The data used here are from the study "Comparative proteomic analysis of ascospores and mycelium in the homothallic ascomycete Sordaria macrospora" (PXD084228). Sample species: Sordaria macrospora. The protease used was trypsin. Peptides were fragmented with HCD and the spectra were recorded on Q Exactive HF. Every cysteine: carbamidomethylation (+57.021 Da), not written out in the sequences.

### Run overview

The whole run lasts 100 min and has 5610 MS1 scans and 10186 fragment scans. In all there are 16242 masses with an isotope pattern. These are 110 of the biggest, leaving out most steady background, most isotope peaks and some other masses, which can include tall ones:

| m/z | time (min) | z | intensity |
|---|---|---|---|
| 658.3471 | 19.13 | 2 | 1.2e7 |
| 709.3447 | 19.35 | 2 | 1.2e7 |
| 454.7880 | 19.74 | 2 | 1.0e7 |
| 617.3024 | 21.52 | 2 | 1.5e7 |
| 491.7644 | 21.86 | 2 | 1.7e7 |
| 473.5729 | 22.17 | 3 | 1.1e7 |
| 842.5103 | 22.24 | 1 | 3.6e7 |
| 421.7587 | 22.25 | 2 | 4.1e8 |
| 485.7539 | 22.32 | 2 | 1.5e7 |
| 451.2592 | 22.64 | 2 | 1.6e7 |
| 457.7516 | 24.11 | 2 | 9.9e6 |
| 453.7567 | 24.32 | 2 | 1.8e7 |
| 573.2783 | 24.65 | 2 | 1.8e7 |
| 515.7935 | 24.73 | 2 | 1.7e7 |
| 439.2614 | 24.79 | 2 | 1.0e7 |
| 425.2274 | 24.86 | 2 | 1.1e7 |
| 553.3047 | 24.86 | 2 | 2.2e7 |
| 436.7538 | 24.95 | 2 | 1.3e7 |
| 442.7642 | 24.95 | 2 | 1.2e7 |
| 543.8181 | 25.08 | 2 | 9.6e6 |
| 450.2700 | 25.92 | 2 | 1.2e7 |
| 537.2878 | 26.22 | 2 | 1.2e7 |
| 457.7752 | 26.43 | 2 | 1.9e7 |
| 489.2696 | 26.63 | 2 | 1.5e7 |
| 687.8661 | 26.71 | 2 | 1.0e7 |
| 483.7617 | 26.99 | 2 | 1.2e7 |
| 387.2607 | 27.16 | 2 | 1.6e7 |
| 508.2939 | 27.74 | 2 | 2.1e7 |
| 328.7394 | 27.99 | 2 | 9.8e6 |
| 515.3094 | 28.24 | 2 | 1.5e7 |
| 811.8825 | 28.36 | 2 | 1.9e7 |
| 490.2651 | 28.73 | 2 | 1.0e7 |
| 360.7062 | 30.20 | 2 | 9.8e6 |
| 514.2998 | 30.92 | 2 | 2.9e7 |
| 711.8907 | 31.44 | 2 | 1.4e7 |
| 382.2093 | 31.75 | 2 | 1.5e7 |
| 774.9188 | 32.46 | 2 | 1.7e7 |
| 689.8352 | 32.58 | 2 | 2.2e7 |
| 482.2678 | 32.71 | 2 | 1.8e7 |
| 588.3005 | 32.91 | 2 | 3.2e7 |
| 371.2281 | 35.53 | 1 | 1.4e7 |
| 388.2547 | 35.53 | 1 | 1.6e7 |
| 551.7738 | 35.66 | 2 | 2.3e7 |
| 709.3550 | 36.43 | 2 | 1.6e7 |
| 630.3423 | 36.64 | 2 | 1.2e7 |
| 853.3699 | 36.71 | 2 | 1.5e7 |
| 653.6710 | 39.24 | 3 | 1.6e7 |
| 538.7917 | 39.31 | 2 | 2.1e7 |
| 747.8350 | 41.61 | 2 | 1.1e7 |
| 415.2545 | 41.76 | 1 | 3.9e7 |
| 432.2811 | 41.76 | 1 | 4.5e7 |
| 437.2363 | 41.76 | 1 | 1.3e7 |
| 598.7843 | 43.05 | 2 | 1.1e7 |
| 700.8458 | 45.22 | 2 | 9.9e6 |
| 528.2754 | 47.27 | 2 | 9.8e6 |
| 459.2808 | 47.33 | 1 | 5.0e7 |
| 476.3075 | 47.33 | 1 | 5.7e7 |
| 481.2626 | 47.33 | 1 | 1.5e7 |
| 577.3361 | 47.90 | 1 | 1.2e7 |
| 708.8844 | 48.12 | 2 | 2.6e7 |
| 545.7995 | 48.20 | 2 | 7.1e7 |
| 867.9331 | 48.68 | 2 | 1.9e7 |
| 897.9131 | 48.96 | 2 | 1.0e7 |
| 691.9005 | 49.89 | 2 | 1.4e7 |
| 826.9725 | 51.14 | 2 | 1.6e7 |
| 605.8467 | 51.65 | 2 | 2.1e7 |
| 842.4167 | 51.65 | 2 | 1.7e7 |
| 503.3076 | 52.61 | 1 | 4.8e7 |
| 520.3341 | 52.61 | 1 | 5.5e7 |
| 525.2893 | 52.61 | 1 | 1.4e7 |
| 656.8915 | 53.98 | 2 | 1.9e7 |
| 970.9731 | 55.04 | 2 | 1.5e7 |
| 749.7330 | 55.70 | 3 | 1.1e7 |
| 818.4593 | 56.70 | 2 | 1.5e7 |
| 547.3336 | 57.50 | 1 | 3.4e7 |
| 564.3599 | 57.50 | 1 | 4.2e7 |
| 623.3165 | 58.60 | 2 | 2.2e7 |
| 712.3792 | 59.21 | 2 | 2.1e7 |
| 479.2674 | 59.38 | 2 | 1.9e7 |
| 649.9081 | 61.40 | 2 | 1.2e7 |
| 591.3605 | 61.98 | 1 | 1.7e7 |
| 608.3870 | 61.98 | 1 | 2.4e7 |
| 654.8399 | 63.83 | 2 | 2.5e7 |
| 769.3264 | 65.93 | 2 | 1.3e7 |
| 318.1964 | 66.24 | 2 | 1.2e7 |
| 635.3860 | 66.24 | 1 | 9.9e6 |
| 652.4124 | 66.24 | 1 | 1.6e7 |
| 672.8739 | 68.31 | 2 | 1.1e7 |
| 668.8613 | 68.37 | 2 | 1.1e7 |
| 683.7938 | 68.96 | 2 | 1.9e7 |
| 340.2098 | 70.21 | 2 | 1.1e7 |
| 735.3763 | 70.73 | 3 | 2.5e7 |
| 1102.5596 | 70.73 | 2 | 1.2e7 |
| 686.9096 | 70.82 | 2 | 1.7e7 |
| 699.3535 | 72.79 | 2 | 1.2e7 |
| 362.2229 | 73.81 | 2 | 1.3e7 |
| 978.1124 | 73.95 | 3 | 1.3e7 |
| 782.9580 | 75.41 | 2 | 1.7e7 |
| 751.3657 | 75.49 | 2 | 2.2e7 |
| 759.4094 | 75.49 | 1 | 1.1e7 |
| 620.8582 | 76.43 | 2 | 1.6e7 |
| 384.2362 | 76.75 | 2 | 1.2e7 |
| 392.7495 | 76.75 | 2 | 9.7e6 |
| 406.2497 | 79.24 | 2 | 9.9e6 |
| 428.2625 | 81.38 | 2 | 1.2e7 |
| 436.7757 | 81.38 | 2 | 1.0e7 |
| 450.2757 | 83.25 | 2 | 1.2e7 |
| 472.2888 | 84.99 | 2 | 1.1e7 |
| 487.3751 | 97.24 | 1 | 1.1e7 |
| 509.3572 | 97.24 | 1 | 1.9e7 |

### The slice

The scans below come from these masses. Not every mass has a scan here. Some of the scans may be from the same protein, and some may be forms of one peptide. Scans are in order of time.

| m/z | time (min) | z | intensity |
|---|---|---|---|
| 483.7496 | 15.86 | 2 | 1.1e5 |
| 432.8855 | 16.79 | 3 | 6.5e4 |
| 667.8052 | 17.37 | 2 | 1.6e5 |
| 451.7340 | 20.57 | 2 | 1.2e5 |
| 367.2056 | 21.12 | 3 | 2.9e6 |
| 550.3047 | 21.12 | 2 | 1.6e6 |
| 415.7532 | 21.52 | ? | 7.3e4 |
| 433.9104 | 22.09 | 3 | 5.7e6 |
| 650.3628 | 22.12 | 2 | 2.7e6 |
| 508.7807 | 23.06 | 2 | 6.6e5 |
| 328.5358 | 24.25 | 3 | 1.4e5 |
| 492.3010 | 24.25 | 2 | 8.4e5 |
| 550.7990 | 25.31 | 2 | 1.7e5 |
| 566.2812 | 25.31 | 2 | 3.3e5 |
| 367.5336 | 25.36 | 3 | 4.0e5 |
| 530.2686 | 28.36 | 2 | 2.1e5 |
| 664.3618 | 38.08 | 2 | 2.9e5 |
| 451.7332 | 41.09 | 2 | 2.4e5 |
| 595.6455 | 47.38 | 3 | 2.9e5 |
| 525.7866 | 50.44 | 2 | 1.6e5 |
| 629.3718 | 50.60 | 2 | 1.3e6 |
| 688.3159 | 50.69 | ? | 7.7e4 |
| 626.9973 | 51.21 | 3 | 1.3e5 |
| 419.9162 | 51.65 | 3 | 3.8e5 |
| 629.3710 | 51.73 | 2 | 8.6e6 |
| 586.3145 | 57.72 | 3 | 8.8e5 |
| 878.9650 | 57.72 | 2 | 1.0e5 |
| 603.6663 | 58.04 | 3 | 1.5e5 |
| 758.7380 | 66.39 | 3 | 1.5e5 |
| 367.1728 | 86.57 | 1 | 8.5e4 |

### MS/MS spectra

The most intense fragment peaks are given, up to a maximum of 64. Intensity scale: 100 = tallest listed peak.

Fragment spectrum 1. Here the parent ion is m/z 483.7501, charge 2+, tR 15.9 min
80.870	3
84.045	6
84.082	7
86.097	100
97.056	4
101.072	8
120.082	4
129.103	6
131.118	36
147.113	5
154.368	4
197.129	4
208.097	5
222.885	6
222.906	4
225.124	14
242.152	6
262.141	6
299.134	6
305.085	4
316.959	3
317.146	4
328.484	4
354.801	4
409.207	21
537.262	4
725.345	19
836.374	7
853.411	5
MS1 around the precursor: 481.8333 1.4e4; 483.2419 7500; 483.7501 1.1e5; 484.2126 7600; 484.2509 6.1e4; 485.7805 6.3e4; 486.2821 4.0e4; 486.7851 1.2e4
Top hit: LQSTQFDK - very strong, 99%
Source protein: Translationally-controlled tumor protein homolog (SMACR_08885, A0A8S9A393)
Peak labels: [(84.045, "immonium Q-NH3"), (84.082, "immonium K-NH3"), (86.097, "immonium L/I"), (101.072, "immonium Q"), (120.082, "immonium F"), (129.103, "y1-H2O"), (147.113, "y1"), (225.124, "b2-NH3"), (242.152, "b2"), (262.141, "y2"), (299.134, "internal QST-H2O"), (317.146, "internal QST"), (409.207, "y3"), (537.262, "y4"), (725.345, "y6"), (836.374, "y7-NH3"), (853.411, "y7")]

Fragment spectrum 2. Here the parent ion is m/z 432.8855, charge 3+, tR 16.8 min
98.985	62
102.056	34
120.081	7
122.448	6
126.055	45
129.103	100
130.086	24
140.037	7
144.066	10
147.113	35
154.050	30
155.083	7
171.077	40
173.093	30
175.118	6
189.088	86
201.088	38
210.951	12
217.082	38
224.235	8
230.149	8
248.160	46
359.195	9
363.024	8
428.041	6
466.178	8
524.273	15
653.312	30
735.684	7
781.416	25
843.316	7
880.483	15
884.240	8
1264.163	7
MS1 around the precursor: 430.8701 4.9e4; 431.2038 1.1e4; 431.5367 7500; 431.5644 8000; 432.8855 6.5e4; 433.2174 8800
Top hit: SEAEVKEFETK - very strong, 99%
Source protein: Translationally-controlled tumor protein homolog (SMACR_08885, A0A8S9A393)
Peak labels: [(102.056, "immonium E"), (120.081, "immonium F"), (129.103, "y1-H2O"), (130.086, "y1-NH3"), (147.113, "y1"), (173.093, "internal EA-CO"), (189.088, "a2"), (201.088, "internal EA"), (217.082, "b2"), (230.149, "y2-H2O"), (248.160, "y2"), (359.195, "y3-H2O"), (524.273, "y4"), (653.312, "y5"), (781.416, "y6"), (880.483, "y7")]

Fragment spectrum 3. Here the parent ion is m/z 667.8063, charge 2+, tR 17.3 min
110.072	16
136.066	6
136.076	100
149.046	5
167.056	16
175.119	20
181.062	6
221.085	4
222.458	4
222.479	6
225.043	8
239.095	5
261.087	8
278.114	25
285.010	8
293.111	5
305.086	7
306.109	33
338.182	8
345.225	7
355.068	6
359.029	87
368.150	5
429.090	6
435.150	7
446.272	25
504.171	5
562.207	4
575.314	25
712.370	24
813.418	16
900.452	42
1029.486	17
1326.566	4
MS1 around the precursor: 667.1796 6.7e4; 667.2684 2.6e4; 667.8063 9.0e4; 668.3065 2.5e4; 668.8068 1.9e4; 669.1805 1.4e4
Top hit: SSMEEDPLRDR - strong, 90%
Source protein: Uncharacterized protein (SMACR_00600, A0A8S8ZKL8)
Peak labels: [(175.119, "y1"), (278.114, "a3"), (306.109, "b3"), (435.150, "b4"), (900.452, "y7"), (1029.486, "y8")]

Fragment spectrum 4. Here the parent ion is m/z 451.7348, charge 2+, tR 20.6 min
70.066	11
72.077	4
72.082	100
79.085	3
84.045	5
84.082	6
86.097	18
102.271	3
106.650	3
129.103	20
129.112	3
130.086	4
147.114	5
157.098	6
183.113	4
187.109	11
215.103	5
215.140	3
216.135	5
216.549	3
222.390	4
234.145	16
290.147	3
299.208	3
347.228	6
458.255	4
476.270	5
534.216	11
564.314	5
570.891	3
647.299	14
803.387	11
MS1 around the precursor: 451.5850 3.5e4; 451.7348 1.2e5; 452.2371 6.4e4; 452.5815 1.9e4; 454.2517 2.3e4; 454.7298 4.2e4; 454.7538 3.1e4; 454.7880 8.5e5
Top hit: VGVLDES[+27.9949]R - strong, 85%; else something else - very weak, 15%
Source protein: 40S ribosomal protein S9 (SMACR_05394, A0A8S8ZKU2)
Peak labels: [(72.082, "immonium V"), (84.045, "immonium E-H2O"), (86.097, "immonium L/I"), (129.103, "a2"), (129.112, "immonium R"), (157.098, "b2"), (290.147, "y2"), (534.216, "y4"), (647.299, "y5"), (803.387, "y7")]

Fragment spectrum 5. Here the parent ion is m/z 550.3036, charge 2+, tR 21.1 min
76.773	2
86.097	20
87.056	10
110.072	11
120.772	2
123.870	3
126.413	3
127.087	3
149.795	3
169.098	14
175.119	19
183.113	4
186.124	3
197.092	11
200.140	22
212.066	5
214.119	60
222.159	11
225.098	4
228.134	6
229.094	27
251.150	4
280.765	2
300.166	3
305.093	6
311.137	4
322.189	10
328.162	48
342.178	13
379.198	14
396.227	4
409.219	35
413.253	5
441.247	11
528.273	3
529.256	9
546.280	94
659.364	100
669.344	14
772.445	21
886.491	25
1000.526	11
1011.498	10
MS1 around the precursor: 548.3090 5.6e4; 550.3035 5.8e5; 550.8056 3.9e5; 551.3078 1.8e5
Top hit: VNNIIHSFR - very strong, 99%
Source protein: Translationally-controlled tumor protein homolog (SMACR_08885, A0A8S9A393)
Peak labels: [(86.097, "immonium L/I"), (87.056, "immonium N"), (110.072, "immonium H"), (175.119, "y1"), (186.124, "a2"), (197.092, "b2-NH3"), (200.140, "internal NI-CO"), (214.119, "b2"), (225.098, "internal HS"), (228.134, "internal NI"), (229.094, "internal NN"), (251.150, "internal IH"), (300.166, "a3"), (311.137, "b3-NH3"), (322.189, "y2"), (328.162, "b3"), (342.178, "internal NNI"), (409.219, "y3"), (413.253, "a4"), (441.247, "b4"), (528.273, "y4-H2O"), (529.256, "y4-NH3"), (546.280, "y4"), (659.364, "y5"), (772.445, "y6"), (886.491, "y7"), (1000.526, "y8")]

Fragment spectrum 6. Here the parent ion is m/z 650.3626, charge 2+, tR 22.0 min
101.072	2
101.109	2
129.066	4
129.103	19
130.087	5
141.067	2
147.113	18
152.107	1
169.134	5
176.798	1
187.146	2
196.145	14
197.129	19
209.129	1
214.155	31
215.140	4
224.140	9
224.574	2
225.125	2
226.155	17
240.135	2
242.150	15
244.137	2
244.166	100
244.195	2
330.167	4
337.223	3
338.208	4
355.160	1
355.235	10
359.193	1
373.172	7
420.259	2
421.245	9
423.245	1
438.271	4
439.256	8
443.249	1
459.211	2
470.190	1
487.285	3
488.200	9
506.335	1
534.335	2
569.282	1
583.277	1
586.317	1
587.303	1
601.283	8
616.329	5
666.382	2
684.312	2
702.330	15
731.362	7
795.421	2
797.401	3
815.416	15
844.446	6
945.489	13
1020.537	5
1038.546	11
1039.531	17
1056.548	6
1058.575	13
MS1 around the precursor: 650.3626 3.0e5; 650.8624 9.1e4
Top hit: QLLTLDEKDPK - very strong, 99%
Source protein: 40S ribosomal protein S9 (SMACR_05394, A0A8S8ZKU2)
Peak labels: [(101.072, "a1"), (101.109, "immonium K"), (129.103, "y1-H2O"), (130.087, "y1-NH3"), (147.113, "y1"), (187.146, "internal LT-CO"), (197.129, "internal LT-H2O"), (214.155, "a2"), (215.140, "internal LT"), (224.140, "b2-H2O"), (225.125, "b2-NH3"), (226.155, "y2-H2O"), (242.150, "b2"), (244.166, "y2"), (330.167, "internal TLD"), (337.223, "b3-H2O"), (338.208, "b3-NH3"), (355.160, "internal DEK-H2O"), (355.235, "b3"), (359.193, "y3"), (373.172, "internal DEK"), (438.271, "b4-H2O"), (439.256, "b4-NH3"), (443.249, "internal LTLD"), (459.211, "internal TLDE"), (487.285, "y4"), (488.200, "internal DEKD"), (616.329, "y5"), (666.382, "b6-H2O"), (731.362, "y6"), (795.421, "b7-H2O"), (844.446, "y7"), (945.489, "y8"), (1038.546, "b9-H2O"), (1039.531, "b9-NH3"), (1056.548, "b9"), (1058.575, "y9")]

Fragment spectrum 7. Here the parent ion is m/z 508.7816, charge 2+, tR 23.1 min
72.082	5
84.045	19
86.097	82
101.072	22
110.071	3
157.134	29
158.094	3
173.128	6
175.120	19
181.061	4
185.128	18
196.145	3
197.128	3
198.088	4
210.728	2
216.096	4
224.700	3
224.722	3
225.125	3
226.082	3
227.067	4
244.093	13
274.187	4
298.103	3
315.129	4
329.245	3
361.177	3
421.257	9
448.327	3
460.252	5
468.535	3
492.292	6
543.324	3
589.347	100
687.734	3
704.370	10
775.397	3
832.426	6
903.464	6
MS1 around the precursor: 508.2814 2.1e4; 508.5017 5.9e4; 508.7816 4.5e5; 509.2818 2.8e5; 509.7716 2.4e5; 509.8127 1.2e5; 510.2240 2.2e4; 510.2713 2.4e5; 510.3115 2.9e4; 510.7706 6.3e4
Top hit: LAQDPAFVR - very strong, 99%
Source protein: NADH:ubiquinone oxidoreductase 6.6kD subunit (SMACR_12748, A0A8S8ZJP3)
Peak labels: [(72.082, "immonium V"), (84.045, "immonium Q-NH3"), (86.097, "immonium L/I"), (101.072, "immonium Q"), (157.134, "a2"), (158.094, "y1-NH3"), (175.120, "y1"), (185.128, "b2"), (216.096, "internal QD-CO"), (244.093, "internal QD"), (274.187, "y2"), (315.129, "internal AQD"), (421.257, "y3"), (492.292, "y4"), (589.347, "y5"), (704.370, "y6"), (832.426, "y7"), (903.464, "y8")]

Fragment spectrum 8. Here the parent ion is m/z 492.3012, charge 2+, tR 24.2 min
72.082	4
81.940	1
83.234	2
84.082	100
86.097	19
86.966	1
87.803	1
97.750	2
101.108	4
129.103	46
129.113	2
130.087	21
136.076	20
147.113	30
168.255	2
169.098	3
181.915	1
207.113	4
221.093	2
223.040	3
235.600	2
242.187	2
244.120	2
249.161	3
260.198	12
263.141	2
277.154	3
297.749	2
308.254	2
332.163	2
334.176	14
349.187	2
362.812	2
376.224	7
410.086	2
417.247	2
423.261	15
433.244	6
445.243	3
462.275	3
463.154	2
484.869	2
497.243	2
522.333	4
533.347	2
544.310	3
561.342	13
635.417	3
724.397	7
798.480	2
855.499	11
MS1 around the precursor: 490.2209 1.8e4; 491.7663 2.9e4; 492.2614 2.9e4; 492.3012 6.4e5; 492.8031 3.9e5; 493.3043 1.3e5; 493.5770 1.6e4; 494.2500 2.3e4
Top hit: KGYLVYLK - very strong, 99%
Source protein: Translationally-controlled tumor protein homolog (SMACR_08885, A0A8S9A393)
Peak labels: [(72.082, "immonium V"), (84.082, "immonium K-NH3"), (86.097, "immonium L/I"), (101.108, "a1"), (129.103, "y1-H2O"), (130.087, "y1-NH3"), (136.076, "immonium Y"), (147.113, "y1"), (169.098, "b2-NH3"), (221.093, "internal GY"), (242.187, "y2-H2O"), (249.161, "internal YL-CO"), (260.198, "y2"), (263.141, "internal VY"), (277.154, "internal YL"), (332.163, "b3-NH3"), (334.176, "internal GYL"), (349.187, "b3"), (376.224, "internal YLV"), (423.261, "y3"), (433.244, "internal GYLV"), (445.243, "b4-NH3"), (462.275, "b4"), (522.333, "y4"), (533.347, "a5"), (544.310, "b5-NH3"), (561.342, "b5"), (635.417, "y5"), (724.397, "b6"), (798.480, "y6"), (855.499, "y7")]

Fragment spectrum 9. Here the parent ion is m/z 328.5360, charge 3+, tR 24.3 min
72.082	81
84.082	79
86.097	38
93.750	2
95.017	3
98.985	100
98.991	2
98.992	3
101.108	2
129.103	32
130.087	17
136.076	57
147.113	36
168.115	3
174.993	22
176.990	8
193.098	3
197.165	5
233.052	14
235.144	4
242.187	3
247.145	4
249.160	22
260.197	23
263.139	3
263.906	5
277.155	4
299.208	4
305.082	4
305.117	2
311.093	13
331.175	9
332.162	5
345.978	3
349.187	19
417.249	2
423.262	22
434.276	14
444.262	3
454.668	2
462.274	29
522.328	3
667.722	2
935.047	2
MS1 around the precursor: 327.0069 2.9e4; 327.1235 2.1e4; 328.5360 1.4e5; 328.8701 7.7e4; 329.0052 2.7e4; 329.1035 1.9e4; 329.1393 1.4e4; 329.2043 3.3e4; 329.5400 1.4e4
Same neutral mass as scan 8, at another charge and at about the same time. Shared peaks include that scan's b3, b4, y1, y2, y3 and y4.
Top hit: KGYLVYLK - very strong, 99%
Source protein: Translationally-controlled tumor protein homolog (SMACR_08885, A0A8S9A393)
Peak labels: [(72.082, "immonium V"), (84.082, "immonium K-NH3"), (86.097, "immonium L/I"), (101.108, "a1"), (129.103, "y1-H2O"), (130.087, "y1-NH3"), (136.076, "immonium Y"), (147.113, "y1"), (168.115, "b2-H2O"), (235.144, "internal VY-CO"), (242.187, "y2-H2O"), (249.160, "internal YL-CO"), (260.197, "y2"), (263.139, "internal VY"), (277.155, "internal YL"), (331.175, "b3-H2O"), (332.162, "b3-NH3"), (349.187, "b3"), (423.262, "y3"), (434.276, "a4"), (444.262, "b4-H2O"), (462.274, "b4"), (522.328, "y4")]

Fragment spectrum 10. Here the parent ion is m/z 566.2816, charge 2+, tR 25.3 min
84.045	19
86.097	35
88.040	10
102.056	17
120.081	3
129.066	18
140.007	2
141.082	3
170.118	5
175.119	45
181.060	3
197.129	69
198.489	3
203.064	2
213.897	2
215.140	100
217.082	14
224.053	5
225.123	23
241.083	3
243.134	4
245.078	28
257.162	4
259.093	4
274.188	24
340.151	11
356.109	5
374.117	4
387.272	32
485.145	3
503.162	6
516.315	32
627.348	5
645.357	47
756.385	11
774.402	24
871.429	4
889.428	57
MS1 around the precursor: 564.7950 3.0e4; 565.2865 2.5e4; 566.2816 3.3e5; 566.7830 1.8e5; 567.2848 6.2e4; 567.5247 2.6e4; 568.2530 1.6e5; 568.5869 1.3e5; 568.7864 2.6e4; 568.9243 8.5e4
Top hit: EIDEEEIVR - very strong, 99%
Source protein: ADF-H domain-containing protein (SMACR_08512, A0A8S8ZV28)
Peak labels: [(84.045, "immonium E-H2O"), (86.097, "immonium L/I"), (88.040, "immonium D"), (102.056, "a1"), (175.119, "y1"), (215.140, "a2"), (217.082, "internal DE-CO"), (225.123, "b2-H2O"), (241.083, "internal EE-H2O"), (243.134, "b2"), (245.078, "internal DE"), (257.162, "y2-NH3"), (259.093, "internal EE"), (274.188, "y2"), (340.151, "b3-H2O"), (356.109, "internal DEE-H2O"), (374.117, "internal DEE"), (387.272, "y3"), (503.162, "internal DEEE"), (516.315, "y4"), (627.348, "y5-H2O"), (645.357, "y5"), (756.385, "y6-H2O"), (774.402, "y6"), (889.428, "y7")]

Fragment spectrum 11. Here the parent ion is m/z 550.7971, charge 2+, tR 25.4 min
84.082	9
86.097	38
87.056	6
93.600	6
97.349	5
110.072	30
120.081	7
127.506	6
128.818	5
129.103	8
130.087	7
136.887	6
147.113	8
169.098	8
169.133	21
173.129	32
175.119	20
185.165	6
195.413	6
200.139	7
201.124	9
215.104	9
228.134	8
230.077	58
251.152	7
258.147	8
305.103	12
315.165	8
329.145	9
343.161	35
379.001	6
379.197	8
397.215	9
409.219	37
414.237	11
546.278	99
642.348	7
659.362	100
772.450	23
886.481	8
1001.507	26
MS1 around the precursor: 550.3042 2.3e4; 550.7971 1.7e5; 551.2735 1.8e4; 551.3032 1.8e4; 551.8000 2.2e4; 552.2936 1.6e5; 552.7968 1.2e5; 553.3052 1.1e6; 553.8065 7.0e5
Against scan 5, the neutral mass is about 0.99 Da heavier. Shared peaks include that scan's y1, y3, y4, y5, y6 and y7. Shifted by that mass: scan 5's b2 to 215.104, b3 to 329.145, y8 to 1001.507.
Top hit: VN[+0.9840]NIIHSFR - very strong, 99%
Source protein: Translationally-controlled tumor protein homolog (SMACR_08885, A0A8S9A393)
Peak labels: [(86.097, "immonium L/I"), (87.056, "immonium N"), (110.072, "immonium H"), (120.081, "immonium F"), (175.119, "y1"), (200.139, "internal NI-CO"), (215.104, "b2"), (228.134, "internal NI"), (230.077, "internal N[+0.9840]N"), (251.152, "internal IH"), (329.145, "b3"), (343.161, "internal N[+0.9840]NI"), (409.219, "y3"), (546.278, "y4"), (659.362, "y5"), (772.450, "y6"), (886.481, "y7"), (1001.507, "y8")]

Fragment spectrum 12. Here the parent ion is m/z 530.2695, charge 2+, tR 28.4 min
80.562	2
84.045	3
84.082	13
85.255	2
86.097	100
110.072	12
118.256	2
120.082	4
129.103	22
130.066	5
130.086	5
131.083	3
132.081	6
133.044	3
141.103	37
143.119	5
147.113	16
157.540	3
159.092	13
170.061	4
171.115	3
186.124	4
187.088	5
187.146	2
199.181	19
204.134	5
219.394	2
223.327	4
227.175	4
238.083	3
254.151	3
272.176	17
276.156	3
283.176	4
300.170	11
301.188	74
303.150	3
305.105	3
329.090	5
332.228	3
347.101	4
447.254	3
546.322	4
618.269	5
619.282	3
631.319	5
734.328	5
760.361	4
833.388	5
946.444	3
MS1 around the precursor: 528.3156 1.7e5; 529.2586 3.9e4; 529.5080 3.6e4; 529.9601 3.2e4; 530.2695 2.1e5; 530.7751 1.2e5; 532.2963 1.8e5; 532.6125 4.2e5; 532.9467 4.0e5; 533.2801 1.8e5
Top hit: IWECGIPGK - very strong, 99%
Source protein: SUMO-conjugating enzyme UBC9 (SMACR_05584, A0A8S8ZFI8)
Peak labels: [(84.045, "immonium E-H2O"), (84.082, "immonium K-NH3"), (86.097, "immonium L/I"), (129.103, "y1-H2O"), (130.086, "y1-NH3"), (133.044, "immonium C(cam)"), (147.113, "y1"), (159.092, "immonium W"), (186.124, "y2-H2O"), (204.134, "y2"), (272.176, "a2"), (283.176, "y3-H2O"), (300.170, "b2"), (301.188, "y3"), (329.090, "internal ECG-H2O"), (347.101, "internal ECG"), (631.319, "y6"), (760.361, "y7"), (946.444, "y8")]

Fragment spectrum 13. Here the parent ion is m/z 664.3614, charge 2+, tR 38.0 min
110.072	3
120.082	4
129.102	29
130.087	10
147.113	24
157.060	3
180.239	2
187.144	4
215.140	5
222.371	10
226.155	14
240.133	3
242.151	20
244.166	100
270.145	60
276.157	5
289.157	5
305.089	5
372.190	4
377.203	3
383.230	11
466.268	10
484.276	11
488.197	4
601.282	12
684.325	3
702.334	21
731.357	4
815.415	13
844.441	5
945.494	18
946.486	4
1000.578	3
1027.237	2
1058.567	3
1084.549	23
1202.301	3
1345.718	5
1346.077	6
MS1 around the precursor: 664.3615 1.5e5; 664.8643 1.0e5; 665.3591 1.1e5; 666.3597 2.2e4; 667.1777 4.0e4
Against scan 6, the neutral mass is about 28.00 Da heavier. Recurring here: that scan's y1, y2, y6, y7, y8 and y9. Shifted by that mass: that scan's b2 to 270.145, b3 to 383.230, b9 to 1084.549.
Top hit: [+27.9949]-QLLTLDEKDPK - strong, 90%
Source protein: 40S ribosomal protein S9 (SMACR_05394, A0A8S8ZKU2)
Peak labels: [(129.102, "y1-H2O"), (130.087, "y1-NH3"), (147.113, "y1"), (157.060, "b1"), (187.144, "internal LT-CO"), (215.140, "internal LT"), (226.155, "y2-H2O"), (242.151, "a2"), (244.166, "y2"), (270.145, "b2"), (383.230, "b3"), (466.268, "b4-H2O"), (484.276, "b4"), (488.197, "internal DEKD"), (731.357, "y6"), (844.441, "y7"), (945.494, "y8"), (1058.567, "y9"), (1084.549, "b9")]

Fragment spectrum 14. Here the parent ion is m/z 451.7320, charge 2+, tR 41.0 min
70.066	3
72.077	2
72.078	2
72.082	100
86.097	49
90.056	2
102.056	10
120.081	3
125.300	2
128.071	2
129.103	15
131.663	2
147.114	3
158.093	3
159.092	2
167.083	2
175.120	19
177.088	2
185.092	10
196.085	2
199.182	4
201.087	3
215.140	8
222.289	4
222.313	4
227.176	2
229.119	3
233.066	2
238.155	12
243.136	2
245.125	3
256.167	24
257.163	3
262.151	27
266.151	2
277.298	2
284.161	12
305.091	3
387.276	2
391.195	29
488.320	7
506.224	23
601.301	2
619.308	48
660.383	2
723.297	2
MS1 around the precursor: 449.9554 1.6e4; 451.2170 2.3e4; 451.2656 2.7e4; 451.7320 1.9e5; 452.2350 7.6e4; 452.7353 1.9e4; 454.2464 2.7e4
Top hit: [+27.9949]-VGVLDESR - strong, 90%
Source protein: 40S ribosomal protein S9 (SMACR_05394, A0A8S8ZKU2)
Peak labels: [(72.082, "immonium V"), (86.097, "immonium L/I"), (102.056, "immonium E"), (128.071, "b1"), (158.093, "y1-NH3"), (167.083, "b2-H2O"), (175.120, "y1"), (185.092, "b2"), (229.119, "internal LD"), (245.125, "y2-NH3"), (256.167, "a3"), (262.151, "y2"), (266.151, "b3-H2O"), (284.161, "b3"), (391.195, "y3"), (506.224, "y4"), (601.301, "y5-H2O"), (619.308, "y5")]

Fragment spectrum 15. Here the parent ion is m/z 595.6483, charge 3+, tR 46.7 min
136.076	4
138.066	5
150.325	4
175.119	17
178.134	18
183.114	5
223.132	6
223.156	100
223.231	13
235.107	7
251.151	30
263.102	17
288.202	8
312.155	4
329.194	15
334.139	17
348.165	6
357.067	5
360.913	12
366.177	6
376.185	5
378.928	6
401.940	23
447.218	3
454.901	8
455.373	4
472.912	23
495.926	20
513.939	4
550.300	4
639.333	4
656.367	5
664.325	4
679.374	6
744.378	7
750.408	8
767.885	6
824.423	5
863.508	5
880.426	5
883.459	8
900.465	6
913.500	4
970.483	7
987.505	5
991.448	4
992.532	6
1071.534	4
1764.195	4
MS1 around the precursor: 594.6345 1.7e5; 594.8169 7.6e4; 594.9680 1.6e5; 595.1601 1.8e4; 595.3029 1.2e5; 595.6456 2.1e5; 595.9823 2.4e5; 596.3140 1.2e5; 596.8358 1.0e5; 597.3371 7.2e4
Top hit: HIDFALTSPFGGGRPGR - very strong, 99%
Source protein: 40S ribosomal protein S9 (SMACR_05394, A0A8S8ZKU2)
Peak labels: [(175.119, "y1"), (223.156, "a2"), (235.107, "internal DF-CO"), (251.151, "b2"), (263.102, "internal DF"), (329.194, "y3"), (334.139, "internal DFA"), (348.165, "b3-H2O"), (366.177, "b3"), (376.185, "internal IDF"), (639.333, "y7-NH3"), (656.367, "y7"), (767.885, "y15++"), (824.423, "y16++"), (883.459, "y9-NH3"), (900.465, "y9"), (970.483, "y10-NH3"), (987.505, "y10"), (1071.534, "y11-NH3")]

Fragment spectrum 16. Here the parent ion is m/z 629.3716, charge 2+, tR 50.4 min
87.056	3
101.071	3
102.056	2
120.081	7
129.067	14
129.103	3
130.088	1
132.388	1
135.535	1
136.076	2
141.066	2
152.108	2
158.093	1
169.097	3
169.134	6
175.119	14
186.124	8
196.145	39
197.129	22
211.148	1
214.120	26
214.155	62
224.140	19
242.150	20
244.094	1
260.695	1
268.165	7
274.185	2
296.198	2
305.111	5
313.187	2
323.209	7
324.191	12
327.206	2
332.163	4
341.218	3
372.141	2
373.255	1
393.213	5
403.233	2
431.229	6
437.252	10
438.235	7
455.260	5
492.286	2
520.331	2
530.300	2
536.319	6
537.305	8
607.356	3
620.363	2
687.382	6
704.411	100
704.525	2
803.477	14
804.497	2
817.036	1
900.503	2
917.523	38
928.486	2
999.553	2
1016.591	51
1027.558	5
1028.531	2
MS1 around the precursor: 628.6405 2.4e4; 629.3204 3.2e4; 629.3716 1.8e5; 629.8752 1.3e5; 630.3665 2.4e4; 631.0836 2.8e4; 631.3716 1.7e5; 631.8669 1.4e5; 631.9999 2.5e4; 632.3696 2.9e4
Top hit: QIVNVPSFVVR - very strong, 99%
Source protein: 40S ribosomal protein S9 (SMACR_05394, A0A8S8ZKU2)
Peak labels: [(87.056, "immonium N"), (101.071, "a1"), (120.081, "immonium F"), (158.093, "y1-NH3"), (169.134, "internal VP-CO"), (175.119, "y1"), (186.124, "internal VN-CO"), (197.129, "internal VP"), (214.120, "internal VN"), (214.155, "a2"), (224.140, "b2-H2O"), (242.150, "b2"), (274.185, "y2"), (313.187, "internal VNV"), (323.209, "b3-H2O"), (324.191, "b3-NH3"), (327.206, "internal IVN"), (332.163, "internal PSF"), (341.218, "b3"), (373.255, "y3"), (431.229, "internal VPSF"), (437.252, "b4-H2O"), (438.235, "b4-NH3"), (455.260, "b4"), (520.331, "y4"), (530.300, "internal PSFVV"), (536.319, "b5-H2O"), (537.305, "b5-NH3"), (607.356, "y5"), (620.363, "precursor-H2O++"), (687.382, "y6-NH3"), (704.411, "y6"), (803.477, "y7"), (900.503, "y8-NH3"), (917.523, "y8"), (999.553, "y9-NH3"), (1016.591, "y9")]

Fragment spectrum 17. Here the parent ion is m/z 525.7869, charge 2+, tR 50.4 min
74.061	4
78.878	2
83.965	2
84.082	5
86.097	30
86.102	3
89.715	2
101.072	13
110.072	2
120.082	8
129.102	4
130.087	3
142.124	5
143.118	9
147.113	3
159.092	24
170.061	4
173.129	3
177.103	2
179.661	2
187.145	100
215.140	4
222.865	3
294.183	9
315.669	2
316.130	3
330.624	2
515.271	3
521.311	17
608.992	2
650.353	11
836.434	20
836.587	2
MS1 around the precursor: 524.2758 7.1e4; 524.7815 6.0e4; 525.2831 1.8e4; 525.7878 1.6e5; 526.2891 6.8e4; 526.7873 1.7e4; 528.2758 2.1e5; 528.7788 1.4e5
Top hit: TIWEGGLFK - very strong, 99%
Source protein: SUMO-conjugating enzyme UBC9 (SMACR_05584, A0A8S8ZFI8)
Peak labels: [(74.061, "a1"), (84.082, "immonium K-NH3"), (86.097, "immonium L/I"), (120.082, "immonium F"), (129.102, "y1-H2O"), (130.087, "y1-NH3"), (147.113, "y1"), (159.092, "immonium W"), (187.145, "a2"), (215.140, "b2"), (294.183, "y2"), (316.130, "internal WE"), (521.311, "y5"), (650.353, "y6"), (836.434, "y7")]

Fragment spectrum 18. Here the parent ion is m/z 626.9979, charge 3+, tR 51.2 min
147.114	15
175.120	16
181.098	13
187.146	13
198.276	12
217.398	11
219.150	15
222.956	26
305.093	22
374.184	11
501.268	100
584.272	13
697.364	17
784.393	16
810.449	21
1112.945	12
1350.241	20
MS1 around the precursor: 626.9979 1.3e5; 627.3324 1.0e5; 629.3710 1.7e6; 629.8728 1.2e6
Top hit: FVEAHLIPTSPWPAGEK - strong, 90%
Source protein: FAS1 domain-containing protein (SMACR_05783, A0A8S8ZEW8)
Peak labels: [(147.114, "y1"), (219.150, "a2"), (501.268, "y5"), (584.272, "b5"), (697.364, "b6"), (784.393, "y7"), (810.449, "b7")]

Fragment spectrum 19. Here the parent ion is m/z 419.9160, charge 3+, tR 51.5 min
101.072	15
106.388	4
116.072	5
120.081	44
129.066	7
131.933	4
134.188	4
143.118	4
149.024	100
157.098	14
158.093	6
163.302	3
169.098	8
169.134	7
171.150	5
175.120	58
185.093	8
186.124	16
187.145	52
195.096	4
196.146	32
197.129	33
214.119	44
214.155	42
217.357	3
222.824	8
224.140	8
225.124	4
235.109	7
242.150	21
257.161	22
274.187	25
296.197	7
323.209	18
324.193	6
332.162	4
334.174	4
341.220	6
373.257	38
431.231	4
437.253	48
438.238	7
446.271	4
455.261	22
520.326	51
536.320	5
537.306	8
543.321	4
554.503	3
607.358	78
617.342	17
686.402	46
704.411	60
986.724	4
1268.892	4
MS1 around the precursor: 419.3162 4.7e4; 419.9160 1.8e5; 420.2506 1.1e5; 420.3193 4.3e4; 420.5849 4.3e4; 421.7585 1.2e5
Same neutral mass as scan 16, in a different charge state. Recurring here: that scan's b3, b4, y1, y2, y3, y4, y5 and y6.
Top hit: QIVNVPSFVVR - very strong, 99%
Source protein: 40S ribosomal protein S9 (SMACR_05394, A0A8S8ZKU2)
Peak labels: [(101.072, "a1"), (120.081, "immonium F"), (157.098, "internal PS-CO"), (158.093, "y1-NH3"), (169.134, "internal VP-CO"), (175.120, "y1"), (185.093, "internal PS"), (186.124, "internal VN-CO"), (197.129, "internal VP"), (214.119, "internal VN"), (214.155, "a2"), (224.140, "b2-H2O"), (225.124, "b2-NH3"), (235.109, "internal SF"), (242.150, "b2"), (257.161, "y2-NH3"), (274.187, "y2"), (323.209, "b3-H2O"), (324.193, "b3-NH3"), (332.162, "internal PSF"), (341.220, "b3"), (373.257, "y3"), (431.231, "internal VPSF"), (437.253, "b4-H2O"), (438.238, "b4-NH3"), (455.261, "b4"), (520.326, "y4"), (536.320, "b5-H2O"), (537.306, "b5-NH3"), (607.358, "y5"), (686.402, "y6-H2O"), (704.411, "y6")]

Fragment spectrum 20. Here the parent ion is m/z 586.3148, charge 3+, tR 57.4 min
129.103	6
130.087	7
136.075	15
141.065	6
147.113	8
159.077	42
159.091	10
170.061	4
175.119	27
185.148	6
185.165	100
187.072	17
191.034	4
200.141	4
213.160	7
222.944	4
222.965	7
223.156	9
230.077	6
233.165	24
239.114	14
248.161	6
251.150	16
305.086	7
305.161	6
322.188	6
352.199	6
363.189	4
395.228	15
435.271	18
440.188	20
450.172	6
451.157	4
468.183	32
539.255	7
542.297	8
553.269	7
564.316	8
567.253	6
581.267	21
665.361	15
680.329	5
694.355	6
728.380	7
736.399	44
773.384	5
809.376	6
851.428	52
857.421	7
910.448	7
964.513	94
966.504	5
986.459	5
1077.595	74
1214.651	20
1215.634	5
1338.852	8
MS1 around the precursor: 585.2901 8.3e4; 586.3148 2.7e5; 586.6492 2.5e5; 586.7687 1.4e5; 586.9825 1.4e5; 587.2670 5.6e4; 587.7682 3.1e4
Top hit: IVDNTHLLDATEIFR - very strong, 99%
Source protein: ER-derived vesicles protein ERV14 (SMACR_05866, A0A8S8ZGT3)
Peak labels: [(175.119, "y1"), (185.165, "a2"), (213.160, "b2"), (223.156, "internal HL-CO"), (230.077, "internal DN"), (239.114, "internal TH"), (251.150, "internal HL"), (305.161, "y2-NH3"), (322.188, "y2"), (352.199, "internal THL"), (435.271, "y3"), (468.183, "internal DNTH"), (564.316, "y4"), (665.361, "y5"), (680.329, "b6"), (736.399, "y6"), (851.428, "y7"), (964.513, "y8"), (1077.595, "y9"), (1214.651, "y10")]
Looks chimeric with: DAEEWFFTK/2 at m/z 586.77, with y1 147.113, b2 187.072, y2 248.161, y3 395.228, y4 542.297, y5 728.380, y6 857.421, y7 986.459

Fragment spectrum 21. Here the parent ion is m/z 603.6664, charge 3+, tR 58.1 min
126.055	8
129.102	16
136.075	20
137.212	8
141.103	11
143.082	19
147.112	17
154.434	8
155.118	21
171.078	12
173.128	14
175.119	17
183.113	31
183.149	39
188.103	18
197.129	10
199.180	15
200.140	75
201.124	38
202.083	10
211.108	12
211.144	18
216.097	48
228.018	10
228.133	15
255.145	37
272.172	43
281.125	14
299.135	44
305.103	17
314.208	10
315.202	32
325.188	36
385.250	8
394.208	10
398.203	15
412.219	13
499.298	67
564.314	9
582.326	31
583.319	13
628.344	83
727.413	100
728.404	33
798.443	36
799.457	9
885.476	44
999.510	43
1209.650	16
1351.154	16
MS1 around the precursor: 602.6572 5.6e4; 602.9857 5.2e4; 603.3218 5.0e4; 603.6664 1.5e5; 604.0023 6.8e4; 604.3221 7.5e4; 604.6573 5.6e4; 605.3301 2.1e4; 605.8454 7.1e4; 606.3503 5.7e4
Top hit: NTTVLAPLNSAVENLPR - very strong, 99%
Source protein: FAS1 domain-containing protein (SMACR_05783, A0A8S8ZEW8)
Peak labels: [(173.128, "internal TV-CO"), (175.119, "y1"), (183.113, "internal TV-H2O"), (183.149, "internal PL-CO"), (188.103, "a2"), (200.140, "internal LN-CO"), (201.124, "internal TV"), (202.083, "internal NS"), (211.144, "internal PL"), (216.097, "b2"), (228.133, "internal LN"), (255.145, "y2-NH3"), (272.172, "y2"), (299.135, "b3-H2O"), (314.208, "internal TVL"), (325.188, "internal PLN"), (385.250, "y3"), (398.203, "b4-H2O"), (412.219, "internal PLNS"), (499.298, "y4"), (582.326, "b6-H2O"), (583.319, "b6-NH3"), (628.344, "y5"), (727.413, "y6"), (798.443, "y7"), (885.476, "y8"), (999.510, "y9"), (1209.650, "y11")]

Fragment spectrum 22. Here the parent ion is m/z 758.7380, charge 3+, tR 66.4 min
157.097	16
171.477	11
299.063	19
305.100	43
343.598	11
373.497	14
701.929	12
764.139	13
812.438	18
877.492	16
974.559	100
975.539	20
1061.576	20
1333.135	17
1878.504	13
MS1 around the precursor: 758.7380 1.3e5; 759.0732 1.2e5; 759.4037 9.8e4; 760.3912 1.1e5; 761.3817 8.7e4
Top hit: SPTNWLLLSNSSPSTQTLSLK - weak, 60%; else something else - weak, 40%
Source protein: ADF-H domain-containing protein (SMACR_08512, A0A8S8ZV28), if the peptide is right
Peak labels: [(157.097, "a2"), (812.438, "b7"), (877.492, "y8"), (974.559, "y9"), (1061.576, "y10")]

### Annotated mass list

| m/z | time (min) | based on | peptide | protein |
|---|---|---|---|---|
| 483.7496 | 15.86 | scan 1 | LQSTQFDK | Translationally-controlled tumor protein homolog (A0A8S9A393) |
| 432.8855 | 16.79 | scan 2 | SEAEVKEFETK | Translationally-controlled tumor protein homolog (A0A8S9A393) |
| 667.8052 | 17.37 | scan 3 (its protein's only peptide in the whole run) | SSMEEDPLRDR | Uncharacterized protein (A0A8S8ZKL8) (rests on one peptide) |
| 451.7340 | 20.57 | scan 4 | VGVLDES[+27.9949]R | 40S ribosomal protein S9 (A0A8S8ZKU2) |
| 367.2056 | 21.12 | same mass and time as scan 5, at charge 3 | VNNIIHSFR | Translationally-controlled tumor protein homolog (A0A8S9A393) |
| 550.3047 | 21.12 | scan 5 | VNNIIHSFR | Translationally-controlled tumor protein homolog (A0A8S9A393) |
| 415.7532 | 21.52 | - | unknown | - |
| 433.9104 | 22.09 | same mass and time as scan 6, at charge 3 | QLLTLDEKDPK | 40S ribosomal protein S9 (A0A8S8ZKU2) |
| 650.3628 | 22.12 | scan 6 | QLLTLDEKDPK | 40S ribosomal protein S9 (A0A8S8ZKU2) |
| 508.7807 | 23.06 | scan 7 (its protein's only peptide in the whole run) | LAQDPAFVR | NADH:ubiquinone oxidoreductase 6.6kD subunit (A0A8S8ZJP3) (rests on one peptide) |
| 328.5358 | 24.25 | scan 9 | KGYLVYLK | Translationally-controlled tumor protein homolog (A0A8S9A393) |
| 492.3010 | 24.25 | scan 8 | KGYLVYLK | Translationally-controlled tumor protein homolog (A0A8S9A393) |
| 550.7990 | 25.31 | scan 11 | VN[+0.9840]NIIHSFR | Translationally-controlled tumor protein homolog (A0A8S9A393) |
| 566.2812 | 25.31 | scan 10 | EIDEEEIVR | ADF-H domain-containing protein (A0A8S8ZV28) |
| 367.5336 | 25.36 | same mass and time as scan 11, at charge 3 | VN[+0.9840]NIIHSFR | Translationally-controlled tumor protein homolog (A0A8S9A393) |
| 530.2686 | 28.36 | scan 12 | IWECGIPGK | SUMO-conjugating enzyme UBC9 (A0A8S8ZFI8) |
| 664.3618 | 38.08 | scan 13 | [+27.9949]-QLLTLDEKDPK | 40S ribosomal protein S9 (A0A8S8ZKU2) |
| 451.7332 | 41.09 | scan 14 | [+27.9949]-VGVLDESR | 40S ribosomal protein S9 (A0A8S8ZKU2) |
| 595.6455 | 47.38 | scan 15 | HIDFALTSPFGGGRPGR | 40S ribosomal protein S9 (A0A8S8ZKU2) |
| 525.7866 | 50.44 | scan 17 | TIWEGGLFK | SUMO-conjugating enzyme UBC9 (A0A8S8ZFI8) |
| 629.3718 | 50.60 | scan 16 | QIVNVPSFVVR | 40S ribosomal protein S9 (A0A8S8ZKU2) |
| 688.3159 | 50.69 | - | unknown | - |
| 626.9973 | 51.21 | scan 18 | FVEAHLIPTSPWPAGEK | FAS1 domain-containing protein (A0A8S8ZEW8) |
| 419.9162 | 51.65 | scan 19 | QIVNVPSFVVR | 40S ribosomal protein S9 (A0A8S8ZKU2) |
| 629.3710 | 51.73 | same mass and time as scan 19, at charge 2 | QIVNVPSFVVR | 40S ribosomal protein S9 (A0A8S8ZKU2) |
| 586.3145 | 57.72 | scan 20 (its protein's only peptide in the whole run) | IVDNTHLLDATEIFR | ER-derived vesicles protein ERV14 (A0A8S8ZGT3) (rests on one peptide) |
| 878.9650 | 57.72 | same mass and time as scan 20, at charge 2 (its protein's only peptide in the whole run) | IVDNTHLLDATEIFR | ER-derived vesicles protein ERV14 (A0A8S8ZGT3) (rests on one peptide) |
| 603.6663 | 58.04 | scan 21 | NTTVLAPLNSAVENLPR | FAS1 domain-containing protein (A0A8S8ZEW8) |
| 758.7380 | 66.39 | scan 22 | SPTNWLLLSNSSPSTQTLSLK (uncertain) | ADF-H domain-containing protein (A0A8S8ZV28), if the peptide is right |
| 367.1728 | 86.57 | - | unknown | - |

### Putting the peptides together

- Scans 1, 2, 5, 8, 9 and 11: 4 peptides of Translationally-controlled tumor protein homolog (SMACR_08885, A0A8S9A393). These scans cover residues 65-89 and 105-115 of its 171 residues.
- Scans 4, 6, 13, 14, 15, 16 and 19: 4 peptides of 40S ribosomal protein S9 (SMACR_05394, A0A8S8ZKU2). These scans cover residues 56-66, 81-88, 137-147 and 153-169 of its 190 residues.
- Scans 12 and 17: 2 peptides of SUMO-conjugating enzyme UBC9 (SMACR_05584, A0A8S8ZFI8). These scans cover residues 39-47 and 50-58 of its 157 residues.
- Scans 18 and 21: 2 peptides of FAS1 domain-containing protein (SMACR_05783, A0A8S8ZEW8). These scans cover residues 115-131 and 164-180 of its 254 residues.